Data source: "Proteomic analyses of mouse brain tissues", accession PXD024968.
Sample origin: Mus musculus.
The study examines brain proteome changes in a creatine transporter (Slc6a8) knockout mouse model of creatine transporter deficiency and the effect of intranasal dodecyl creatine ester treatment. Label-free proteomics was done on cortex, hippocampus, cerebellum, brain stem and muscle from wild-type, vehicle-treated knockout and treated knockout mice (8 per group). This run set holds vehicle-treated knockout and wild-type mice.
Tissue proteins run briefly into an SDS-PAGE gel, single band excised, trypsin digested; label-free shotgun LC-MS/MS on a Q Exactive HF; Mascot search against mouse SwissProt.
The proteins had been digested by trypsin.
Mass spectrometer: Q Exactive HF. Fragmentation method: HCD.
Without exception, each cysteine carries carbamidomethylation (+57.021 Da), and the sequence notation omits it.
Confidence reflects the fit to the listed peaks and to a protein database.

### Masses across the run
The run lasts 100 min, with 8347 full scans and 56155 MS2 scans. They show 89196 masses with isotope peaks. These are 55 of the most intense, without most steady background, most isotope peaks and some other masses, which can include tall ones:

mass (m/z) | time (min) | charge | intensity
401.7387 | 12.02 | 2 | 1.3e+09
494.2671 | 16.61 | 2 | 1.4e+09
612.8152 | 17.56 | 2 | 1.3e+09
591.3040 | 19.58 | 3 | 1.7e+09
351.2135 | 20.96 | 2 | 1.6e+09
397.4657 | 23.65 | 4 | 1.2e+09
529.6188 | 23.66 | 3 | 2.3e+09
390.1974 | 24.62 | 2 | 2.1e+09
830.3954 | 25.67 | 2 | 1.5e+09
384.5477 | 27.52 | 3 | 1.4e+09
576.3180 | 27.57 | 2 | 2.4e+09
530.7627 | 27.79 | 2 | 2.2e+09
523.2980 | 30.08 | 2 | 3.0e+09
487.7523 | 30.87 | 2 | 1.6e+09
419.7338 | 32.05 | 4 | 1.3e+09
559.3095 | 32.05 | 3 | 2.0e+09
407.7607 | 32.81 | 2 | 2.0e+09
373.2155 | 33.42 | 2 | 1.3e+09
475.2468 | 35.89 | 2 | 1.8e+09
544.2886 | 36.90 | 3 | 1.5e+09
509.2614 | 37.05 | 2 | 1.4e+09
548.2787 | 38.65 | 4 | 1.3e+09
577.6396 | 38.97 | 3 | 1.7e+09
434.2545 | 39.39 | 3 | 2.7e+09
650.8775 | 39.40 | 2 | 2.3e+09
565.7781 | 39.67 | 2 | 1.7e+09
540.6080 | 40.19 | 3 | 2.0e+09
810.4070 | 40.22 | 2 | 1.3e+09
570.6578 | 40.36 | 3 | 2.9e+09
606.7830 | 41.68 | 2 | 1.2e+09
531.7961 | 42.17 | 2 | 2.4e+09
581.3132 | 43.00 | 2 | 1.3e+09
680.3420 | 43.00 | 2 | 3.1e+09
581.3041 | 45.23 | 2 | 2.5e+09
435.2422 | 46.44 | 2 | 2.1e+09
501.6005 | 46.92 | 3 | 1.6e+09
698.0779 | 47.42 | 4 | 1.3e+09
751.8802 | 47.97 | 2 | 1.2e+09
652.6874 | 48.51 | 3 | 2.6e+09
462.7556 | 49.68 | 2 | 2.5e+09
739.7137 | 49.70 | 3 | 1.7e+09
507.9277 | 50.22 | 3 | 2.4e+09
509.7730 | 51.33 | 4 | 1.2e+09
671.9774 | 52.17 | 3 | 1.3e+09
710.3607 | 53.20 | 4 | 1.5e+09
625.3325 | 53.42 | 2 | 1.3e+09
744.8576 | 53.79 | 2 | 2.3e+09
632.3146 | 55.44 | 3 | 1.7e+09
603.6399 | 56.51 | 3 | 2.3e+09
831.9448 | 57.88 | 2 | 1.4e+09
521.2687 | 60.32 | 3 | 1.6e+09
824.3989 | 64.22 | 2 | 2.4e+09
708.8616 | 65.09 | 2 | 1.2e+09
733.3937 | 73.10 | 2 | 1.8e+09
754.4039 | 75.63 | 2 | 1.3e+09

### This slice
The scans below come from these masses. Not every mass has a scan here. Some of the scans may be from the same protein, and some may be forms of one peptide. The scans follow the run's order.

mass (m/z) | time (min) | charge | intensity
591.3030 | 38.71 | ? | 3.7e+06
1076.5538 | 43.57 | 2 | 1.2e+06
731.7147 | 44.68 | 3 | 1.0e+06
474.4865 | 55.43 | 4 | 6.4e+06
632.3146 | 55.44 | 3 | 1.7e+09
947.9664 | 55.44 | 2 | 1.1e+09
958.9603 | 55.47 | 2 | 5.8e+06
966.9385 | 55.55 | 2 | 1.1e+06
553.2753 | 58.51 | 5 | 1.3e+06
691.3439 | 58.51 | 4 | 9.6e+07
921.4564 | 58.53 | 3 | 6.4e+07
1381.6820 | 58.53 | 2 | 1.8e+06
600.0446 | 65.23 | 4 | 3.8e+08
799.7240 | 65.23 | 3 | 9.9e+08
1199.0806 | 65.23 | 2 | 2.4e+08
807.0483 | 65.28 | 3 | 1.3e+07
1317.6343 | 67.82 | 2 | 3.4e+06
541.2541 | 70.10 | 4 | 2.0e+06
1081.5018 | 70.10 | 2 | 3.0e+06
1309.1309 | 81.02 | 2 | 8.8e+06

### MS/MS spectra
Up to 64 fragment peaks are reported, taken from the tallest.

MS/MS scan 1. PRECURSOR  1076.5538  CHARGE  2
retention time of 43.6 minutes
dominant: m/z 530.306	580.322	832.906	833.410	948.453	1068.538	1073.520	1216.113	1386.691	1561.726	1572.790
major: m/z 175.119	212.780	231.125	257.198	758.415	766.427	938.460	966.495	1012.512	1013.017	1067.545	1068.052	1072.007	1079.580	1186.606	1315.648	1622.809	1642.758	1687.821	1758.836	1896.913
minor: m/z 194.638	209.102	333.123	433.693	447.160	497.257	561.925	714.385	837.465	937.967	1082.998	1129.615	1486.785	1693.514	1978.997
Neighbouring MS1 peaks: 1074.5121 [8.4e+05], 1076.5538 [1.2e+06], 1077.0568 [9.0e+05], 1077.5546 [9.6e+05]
Fragment assignments: y_1 = 175.119, HA internal = 209.102, b_2 = 257.198, y_4 = 530.306, b_5 = 580.322, y_6 = 758.415, b_7 = 766.427, b_8 = 837.465, y_17++ = 948.453, b_9 = 966.495, y_18++ = 1012.512, y_18++ iso1 = 1013.017, precursor-H2O++ = 1067.545, precursor-NH3++ = 1068.052, y_9 = 1073.520, b_10 = 1079.580, y_10 = 1186.606, y_11 = 1315.648, y_12 = 1386.691, y_14 = 1572.790, b_15 = 1622.809, y_15 = 1687.821, y_16 = 1758.836
Best hit: KKHADSVAELGEQ[Deamidated]IDNLQR, 95%
From: Myosin-4 (Myh4, Q5SX39) (or a close relative)

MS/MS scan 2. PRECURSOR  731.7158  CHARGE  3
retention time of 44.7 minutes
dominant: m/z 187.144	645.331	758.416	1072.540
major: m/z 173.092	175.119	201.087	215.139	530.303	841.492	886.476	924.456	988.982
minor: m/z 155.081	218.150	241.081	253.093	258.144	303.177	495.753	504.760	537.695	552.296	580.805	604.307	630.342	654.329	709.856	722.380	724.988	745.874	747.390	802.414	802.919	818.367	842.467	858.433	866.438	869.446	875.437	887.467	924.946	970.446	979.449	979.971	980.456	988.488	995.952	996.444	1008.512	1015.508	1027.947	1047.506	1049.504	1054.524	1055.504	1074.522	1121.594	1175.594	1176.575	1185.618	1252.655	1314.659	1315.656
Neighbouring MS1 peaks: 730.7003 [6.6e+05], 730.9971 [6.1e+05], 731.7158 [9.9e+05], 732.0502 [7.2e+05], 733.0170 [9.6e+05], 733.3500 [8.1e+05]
Relative to scan 1, this peptide measures about 41.03 Da heavier. Shared peaks include scan 1's y_1, y_4 and y_6.
Fragment assignments: AE-CO internal = 173.092, y_1 = 175.119, AE internal = 201.087, SVA internal = 258.144, y_2 = 303.177, b_9-H2O++ = 495.753, b_9++ = 504.760, y_4 = 530.303, b_10-H2O++ = 552.296, b_11-H2O++ = 580.805, y_5 = 645.331, b_12++ = 654.329, b_13-NH3++ = 709.856, y_6 = 758.416, y_7-NH3 = 869.446, y_7 = 886.476, b_9 = 1008.512, y_8 = 1015.508, y_9-H2O = 1054.524, y_9-NH3 = 1055.504, y_9 = 1072.540, b_10 = 1121.594, y_10 = 1185.618, y_11 = 1314.659, y_11 iso1 = 1315.656
Best hit: [Acetyl]-KKHADSVAELGEQIDNLQR, 80% or something else, 20%
From: Myosin-4 (Myh4, Q5SX39) (or a close relative), if the peptide is right

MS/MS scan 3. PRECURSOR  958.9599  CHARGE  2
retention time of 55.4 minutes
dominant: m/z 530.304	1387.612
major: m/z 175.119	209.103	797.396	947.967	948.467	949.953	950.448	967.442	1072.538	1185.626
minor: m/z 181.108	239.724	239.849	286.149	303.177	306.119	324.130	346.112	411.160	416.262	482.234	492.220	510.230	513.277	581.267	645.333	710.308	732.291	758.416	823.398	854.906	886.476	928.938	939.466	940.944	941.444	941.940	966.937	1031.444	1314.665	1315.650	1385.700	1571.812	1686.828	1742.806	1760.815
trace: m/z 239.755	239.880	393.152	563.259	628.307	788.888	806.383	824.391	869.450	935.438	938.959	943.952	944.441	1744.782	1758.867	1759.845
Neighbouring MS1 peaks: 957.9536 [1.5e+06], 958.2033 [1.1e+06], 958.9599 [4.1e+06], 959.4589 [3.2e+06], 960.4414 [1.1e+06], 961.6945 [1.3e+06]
Compared with scan 1, this peptide measures about 235.19 Da lighter. Recurring here: that scan's y_1, y_4 and y_6. Moved by the same mass: scan 1's b_15 to 1387.612 (b_13 here).
Fragment assignments: y_1 = 175.119, a_2 = 181.108, b_2 = 209.103, y_2-NH3 = 286.149, y_2 = 303.177, b_3 = 346.112, y_3 = 416.262, y_4-NH3 = 513.277, y_4 = 530.304, y_5-NH3 = 628.307, y_5 = 645.333, b_7 = 732.291, y_6 = 758.416, y_15++ = 854.906, y_7-NH3 = 869.450, y_7 = 886.476, precursor-H2O++ = 949.953, precursor-NH3++ = 950.448, b_10 = 1031.444, y_9 = 1072.538, y_10 = 1185.626, y_11 = 1314.665, y_12 = 1385.700, b_13 = 1387.612, y_14 = 1571.812, b_16 = 1742.806
Best hit: HADSVAELGEQIDNLQR + a sodium ion in place of a proton (+21.982 Da) (site open), 90%
From: Myosin-4 (Myh4, Q5SX39) (or a close relative)

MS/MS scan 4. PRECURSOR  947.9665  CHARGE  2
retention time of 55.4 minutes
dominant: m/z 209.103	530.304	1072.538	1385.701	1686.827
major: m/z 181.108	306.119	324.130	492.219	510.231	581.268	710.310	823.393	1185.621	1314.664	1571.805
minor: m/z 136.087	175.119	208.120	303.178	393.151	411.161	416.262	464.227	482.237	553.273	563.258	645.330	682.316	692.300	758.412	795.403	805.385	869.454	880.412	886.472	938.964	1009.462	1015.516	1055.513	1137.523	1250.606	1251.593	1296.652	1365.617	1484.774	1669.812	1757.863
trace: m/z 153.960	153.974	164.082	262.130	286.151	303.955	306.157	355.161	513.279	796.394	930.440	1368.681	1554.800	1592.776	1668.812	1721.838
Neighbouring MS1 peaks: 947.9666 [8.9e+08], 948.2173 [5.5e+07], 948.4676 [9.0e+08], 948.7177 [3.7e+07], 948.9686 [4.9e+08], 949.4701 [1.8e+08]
Relative to scan 3, the neutral mass is about 21.99 Da lighter. Shared peaks include scan 3's y_5, y_6, y_7, y_9, y_10, y_11, y_12 and y_14. Shifted by that mass: that scan's b_3 to 324.130, b_7 to 710.310, b_10 to 1009.462, b_13 to 1365.617.
Fragment assignments: y_1 = 175.119, a_2 = 181.108, b_2 = 209.103, y_2-NH3 = 286.151, y_2 = 303.178, b_3-H2O = 306.119, b_3 = 324.130, b_4-H2O = 393.151, b_4 = 411.161, y_3 = 416.262, a_5 = 482.237, b_5-H2O = 492.219, b_5 = 510.231, y_4-NH3 = 513.279, y_4 = 530.304, a_6 = 553.273, b_6-H2O = 563.258, b_6 = 581.268, y_5 = 645.330, a_7 = 682.316, b_7-H2O = 692.300, b_7 = 710.310, y_6 = 758.412, a_8 = 795.403, b_8-H2O = 805.385, b_8 = 823.393, y_7-NH3 = 869.454, b_9 = 880.412, y_7 = 886.472, precursor-H2O++ = 938.964, b_10 = 1009.462, y_8 = 1015.516, y_9-NH3 = 1055.513, y_9 = 1072.538, b_11 = 1137.523, y_10 = 1185.621, b_12 = 1250.606, y_11-H2O = 1296.652, y_11 = 1314.664, b_13 = 1365.617, y_12-NH3 = 1368.681, y_12 = 1385.701, y_13 = 1484.774, y_14 = 1571.805, y_15-H2O = 1668.812, y_15-NH3 = 1669.812, y_15 = 1686.827, y_16 = 1757.863
Best hit: HADSVAELGEQIDNLQR, 99%
From: Myosin-4 (Myh4, Q5SX39) (or a close relative)

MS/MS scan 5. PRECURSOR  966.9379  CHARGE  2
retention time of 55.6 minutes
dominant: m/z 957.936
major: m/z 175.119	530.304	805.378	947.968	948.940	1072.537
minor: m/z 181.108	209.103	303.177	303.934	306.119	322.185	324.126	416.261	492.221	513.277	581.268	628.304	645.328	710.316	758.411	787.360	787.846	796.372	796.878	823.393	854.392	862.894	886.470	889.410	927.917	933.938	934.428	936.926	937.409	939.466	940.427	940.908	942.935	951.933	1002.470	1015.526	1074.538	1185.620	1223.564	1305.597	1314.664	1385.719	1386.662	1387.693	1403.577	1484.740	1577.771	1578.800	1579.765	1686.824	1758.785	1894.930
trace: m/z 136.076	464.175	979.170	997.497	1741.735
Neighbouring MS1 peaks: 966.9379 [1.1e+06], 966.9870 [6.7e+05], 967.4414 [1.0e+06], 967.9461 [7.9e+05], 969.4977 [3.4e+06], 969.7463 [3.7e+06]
Fragment assignments: no ion series assigned
Best hit: unassigned

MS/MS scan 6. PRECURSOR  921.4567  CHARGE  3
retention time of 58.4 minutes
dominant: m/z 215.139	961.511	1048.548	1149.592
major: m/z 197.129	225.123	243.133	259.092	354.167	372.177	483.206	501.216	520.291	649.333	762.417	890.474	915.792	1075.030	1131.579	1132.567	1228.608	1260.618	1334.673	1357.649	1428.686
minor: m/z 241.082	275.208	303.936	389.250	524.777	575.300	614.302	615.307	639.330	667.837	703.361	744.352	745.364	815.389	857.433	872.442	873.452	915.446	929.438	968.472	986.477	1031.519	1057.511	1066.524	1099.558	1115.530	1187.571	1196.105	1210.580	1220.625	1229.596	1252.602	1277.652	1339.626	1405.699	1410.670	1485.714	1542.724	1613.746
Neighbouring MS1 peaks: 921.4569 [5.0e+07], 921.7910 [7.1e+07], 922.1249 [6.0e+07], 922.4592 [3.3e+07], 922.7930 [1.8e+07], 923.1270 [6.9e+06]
Fragment assignments: a_2 = 215.139, b_2-H2O = 225.123, EE-H2O internal = 241.082, b_2 = 243.133, EE internal = 259.092, y_2 = 275.208, b_3-H2O = 354.167, b_3 = 372.177, y_3 = 389.250, b_4-H2O = 483.206, b_4 = 501.216, y_4 = 520.291, y_9++ = 524.777, y_10++ = 575.300, b_5 = 614.302, y_12++ = 639.330, y_5 = 649.333, y_13++ = 667.837, y_14++ = 703.361, y_6 = 762.417, y_7-NH3 = 873.452, y_7 = 890.474, precursor-H2O+++ = 915.446, precursor-NH3+++ = 915.792, y_8 = 961.511, b_8-H2O = 968.472, b_8 = 986.477, y_19++ = 1031.519, y_9 = 1048.548, b_20++ = 1057.511, y_20-NH3++ = 1066.524, y_20++ = 1075.030, b_9 = 1099.558, y_21++ = 1131.579, y_10-NH3 = 1132.567, y_10 = 1149.592, b_22++ = 1187.571, y_22++ = 1196.105, b_10-H2O = 1210.580, y_11 = 1220.625, b_10 = 1228.608, y_23++ = 1260.618, y_12 = 1277.652, y_13 = 1334.673, b_11-H2O = 1339.626, b_11 = 1357.649, y_14 = 1405.699, b_12-H2O = 1410.670, b_12 = 1428.686, b_13 = 1485.714, b_14 = 1542.724, b_15 = 1613.746
Best hit: ELEEISERLEEAGGATSAQIEMNKK, 99%
From: Myosin-4 (Myh4, Q5SX39) (or a close relative)

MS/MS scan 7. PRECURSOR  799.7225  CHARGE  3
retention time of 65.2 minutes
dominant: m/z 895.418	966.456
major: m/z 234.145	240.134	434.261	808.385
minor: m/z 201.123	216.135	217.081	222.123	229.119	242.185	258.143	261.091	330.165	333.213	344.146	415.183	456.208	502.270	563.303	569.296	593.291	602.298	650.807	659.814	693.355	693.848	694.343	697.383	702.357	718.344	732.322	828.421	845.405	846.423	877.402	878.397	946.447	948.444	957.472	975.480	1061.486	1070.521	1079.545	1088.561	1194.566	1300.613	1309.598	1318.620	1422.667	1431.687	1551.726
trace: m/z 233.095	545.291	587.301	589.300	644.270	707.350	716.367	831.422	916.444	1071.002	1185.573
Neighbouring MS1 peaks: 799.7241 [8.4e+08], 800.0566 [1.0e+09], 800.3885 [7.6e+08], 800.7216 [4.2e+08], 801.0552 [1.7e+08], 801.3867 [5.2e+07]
Fragment assignments: TV internal = 201.123, y_2-H2O = 216.135, SE internal = 217.081, ID internal = 229.119, ME-CO internal = 233.095, y_2 = 234.145, b_2-H2O = 240.134, LK internal = 242.185, b_2 = 258.143, ME internal = 261.091, SEL internal = 330.165, y_3 = 333.213, IDD internal = 344.146, DDLA internal = 415.183, y_4 = 434.261, b_4-H2O = 456.208, ELKM internal = 502.270, y_5-H2O = 545.291, y_5 = 563.303, b_5-H2O = 569.296, b_5 = 587.301, b_10-H2O++ = 593.291, b_10++ = 602.298, b_11-H2O++ = 650.807, b_11++ = 659.814, y_6 = 694.343, b_6-H2O = 697.383, b_12-H2O++ = 707.350, y_7 = 808.385, b_7-H2O = 828.421, y_8-H2O = 877.402, y_8-NH3 = 878.397, y_8 = 895.418, y_9-H2O = 948.444, b_8-H2O = 957.472, y_9 = 966.456, b_8 = 975.480, y_19++ = 1070.521, y_10 = 1079.545, b_9 = 1088.561, b_10-H2O = 1185.573, y_11 = 1194.566, b_11-H2O = 1300.613, y_12 = 1309.598, b_11 = 1318.620, y_13 = 1422.667, b_12 = 1431.687, y_14 = 1551.726
Best hit: EKSELKMEIDDLASNMETVSK, 99%
From: Myosin-4 (Myh4, Q5SX39)

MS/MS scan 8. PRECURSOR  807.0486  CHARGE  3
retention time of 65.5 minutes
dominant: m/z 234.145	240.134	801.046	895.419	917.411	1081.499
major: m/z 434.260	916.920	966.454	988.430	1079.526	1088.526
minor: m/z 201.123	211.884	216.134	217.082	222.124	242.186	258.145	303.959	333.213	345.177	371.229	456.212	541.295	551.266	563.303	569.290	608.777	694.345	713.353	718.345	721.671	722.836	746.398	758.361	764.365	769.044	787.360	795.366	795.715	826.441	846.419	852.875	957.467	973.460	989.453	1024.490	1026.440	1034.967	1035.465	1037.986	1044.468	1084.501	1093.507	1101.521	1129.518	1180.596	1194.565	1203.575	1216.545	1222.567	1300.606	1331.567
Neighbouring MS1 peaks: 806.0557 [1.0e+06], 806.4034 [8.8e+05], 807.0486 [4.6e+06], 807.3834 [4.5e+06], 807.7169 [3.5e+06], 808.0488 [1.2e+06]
Fragment assignments: no ion series assigned
Best hit: no confident match

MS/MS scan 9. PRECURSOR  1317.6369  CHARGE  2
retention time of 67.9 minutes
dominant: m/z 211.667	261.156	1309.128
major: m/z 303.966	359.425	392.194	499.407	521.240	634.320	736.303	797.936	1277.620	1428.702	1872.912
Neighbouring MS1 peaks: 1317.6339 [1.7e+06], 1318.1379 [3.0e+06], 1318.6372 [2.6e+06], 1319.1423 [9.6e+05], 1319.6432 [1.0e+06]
Against scan 6, this peptide measures about 128.09 Da lighter. Shared peaks include that scan's b_12. Moved by the same mass: scan 6's y_3 to 261.156 (y_2 here), y_4 to 392.194 (y_3 here), y_5 to 521.240 (y_4 here), y_6 to 634.320 (y_5 here), y_14 to 1277.620 (y_13 here).
Fragment assignments: y_2 = 261.156, y_3 = 392.194, y_4 = 521.240, y_5 = 634.320, y_13 = 1277.620, precursor-NH3++ = 1309.128, b_12 = 1428.702, b_18 = 1872.912
Best hit: ELEEISERLEEAGGATSAQIEMNK, 90%
From: Myosin-4 (Myh4, Q5SX39) (or a close relative)

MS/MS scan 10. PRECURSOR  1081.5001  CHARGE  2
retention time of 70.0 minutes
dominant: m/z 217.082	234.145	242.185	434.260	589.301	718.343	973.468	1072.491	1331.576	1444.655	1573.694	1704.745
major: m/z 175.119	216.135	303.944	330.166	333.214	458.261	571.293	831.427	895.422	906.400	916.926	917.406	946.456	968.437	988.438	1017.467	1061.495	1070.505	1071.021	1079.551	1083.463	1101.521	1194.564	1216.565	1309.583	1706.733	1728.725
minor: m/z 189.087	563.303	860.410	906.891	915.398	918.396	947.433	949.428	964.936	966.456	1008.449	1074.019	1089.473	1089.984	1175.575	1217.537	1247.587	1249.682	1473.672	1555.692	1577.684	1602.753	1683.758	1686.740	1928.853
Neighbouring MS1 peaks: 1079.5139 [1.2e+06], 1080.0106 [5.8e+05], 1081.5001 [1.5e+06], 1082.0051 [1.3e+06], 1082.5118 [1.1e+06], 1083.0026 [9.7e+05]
Relative to scan 7, this peptide measures about 235.16 Da lighter. Shared peaks include scan 7's y_2, y_3, y_4, y_5, y_8, y_9 and y_11. Moved by the same mass: scan 7's b_11 to 1083.463 (b_9 here).
Fragment assignments: a_2 = 189.087, y_2-H2O = 216.135, b_2 = 217.082, y_2 = 234.145, LK internal = 242.185, b_3 = 330.166, y_3 = 333.214, y_4 = 434.260, b_4 = 458.261, y_5 = 563.303, b_5-H2O = 571.293, b_5 = 589.301, b_6 = 718.343, b_7 = 831.427, y_8 = 895.422, b_16-H2O++ = 906.400, b_16-NH3++ = 906.891, b_16++ = 915.398, y_16++ = 916.926, y_9-NH3 = 949.428, b_17++ = 964.936, y_9 = 966.456, b_8 = 968.437, y_17++ = 973.468, b_18++ = 1008.449, precursor-H2O++ = 1072.491, b_9 = 1083.463, y_11 = 1194.564, y_12 = 1331.576, y_13 = 1444.655, y_14-H2O = 1555.692, y_14 = 1573.694, y_15-H2O = 1686.740, y_15 = 1704.745, b_17 = 1928.853
Best hit: SELKMEIDDLASNMETVSK with a sodium ion in place of a proton (+21.982 Da); the site is not settled, 90%
From: Myosin-4 (Myh4, Q5SX39)

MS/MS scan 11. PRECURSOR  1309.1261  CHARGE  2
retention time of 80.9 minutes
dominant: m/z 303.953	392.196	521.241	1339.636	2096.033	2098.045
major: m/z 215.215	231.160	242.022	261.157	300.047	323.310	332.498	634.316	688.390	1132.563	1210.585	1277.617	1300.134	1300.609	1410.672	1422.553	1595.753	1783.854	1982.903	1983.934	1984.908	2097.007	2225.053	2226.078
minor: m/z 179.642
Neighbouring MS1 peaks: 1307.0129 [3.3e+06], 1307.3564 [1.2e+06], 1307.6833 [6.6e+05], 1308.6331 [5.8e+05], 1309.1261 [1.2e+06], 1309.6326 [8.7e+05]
Fragment assignments: y_2 = 261.157, y_3 = 392.196, y_4 = 521.241, y_5 = 634.316, b_10-H2O = 1210.585, precursor-H2O++ = 1300.134, precursor-NH3++ = 1300.609, b_11-H2O = 1339.636, b_12-H2O = 1410.672, b_15-H2O = 1595.753, b_17-H2O = 1783.854, b_19 = 1983.934, b_20 = 2097.007, b_21 = 2226.078
Best hit: ELEEISERLEEAGGATSAQ[Ammonia-loss]IEMNK, 35% or something else, 65%
From: Myosin-4 (Myh4, Q5SX39) (or a close relative), if the peptide is right

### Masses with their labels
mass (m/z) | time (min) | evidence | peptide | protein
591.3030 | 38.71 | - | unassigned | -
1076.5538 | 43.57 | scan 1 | KKHADSVAELGEQ[Deamidated]IDNLQR | Myh4 (or a close relative)
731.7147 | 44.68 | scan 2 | [Acetyl]-KKHADSVAELGEQIDNLQR (uncertain) | Myh4 (or a close relative), if the peptide is right
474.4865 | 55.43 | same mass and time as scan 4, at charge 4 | HADSVAELGEQIDNLQR | Myh4 (or a close relative)
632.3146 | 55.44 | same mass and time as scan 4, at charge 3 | HADSVAELGEQIDNLQR | Myh4 (or a close relative)
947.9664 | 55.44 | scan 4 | HADSVAELGEQIDNLQR | Myh4 (or a close relative)
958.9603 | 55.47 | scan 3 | HADSVAELGEQIDNLQR with a sodium ion in place of a proton (+21.982 Da) (unlocalised) | Myh4 (or a close relative)
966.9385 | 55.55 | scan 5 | unassigned | -
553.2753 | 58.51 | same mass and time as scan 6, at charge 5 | ELEEISERLEEAGGATSAQIEMNKK | Myh4 (or a close relative)
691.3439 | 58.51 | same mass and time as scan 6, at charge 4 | ELEEISERLEEAGGATSAQIEMNKK | Myh4 (or a close relative)
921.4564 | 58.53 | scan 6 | ELEEISERLEEAGGATSAQIEMNKK | Myh4 (or a close relative)
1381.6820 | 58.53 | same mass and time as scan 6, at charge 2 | ELEEISERLEEAGGATSAQIEMNKK | Myh4 (or a close relative)
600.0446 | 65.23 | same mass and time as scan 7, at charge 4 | EKSELKMEIDDLASNMETVSK | Myh4
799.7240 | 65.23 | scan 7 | EKSELKMEIDDLASNMETVSK | Myh4
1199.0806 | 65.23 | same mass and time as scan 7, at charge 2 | EKSELKMEIDDLASNMETVSK | Myh4
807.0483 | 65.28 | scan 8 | unassigned | -
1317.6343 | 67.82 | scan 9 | ELEEISERLEEAGGATSAQIEMNK | Myh4 (or a close relative)
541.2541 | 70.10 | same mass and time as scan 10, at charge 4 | SELKMEIDDLASNMETVSK and a sodium ion in place of a proton (+21.982 Da), position not fixed by the fragments | Myh4
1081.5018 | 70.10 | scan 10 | SELKMEIDDLASNMETVSK plus a sodium ion in place of a proton (+21.982 Da), site not determined | Myh4
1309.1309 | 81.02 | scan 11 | ELEEISERLEEAGGATSAQ[Ammonia-loss]IEMNK (only a guess) | Myh4 (or a close relative), if the peptide is right

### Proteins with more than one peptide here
- Scans 1, 3, 4, 6, 7, 9 and 10: 6 peptides of Myosin-4 (Myh4, Q5SX39). These scans cover residues 1146-1170, 1198-1216 and 1224-1244 of its 1939 residues. 4 of the peptides could also come from a close relative. Scans 2 and 11 may belong here too.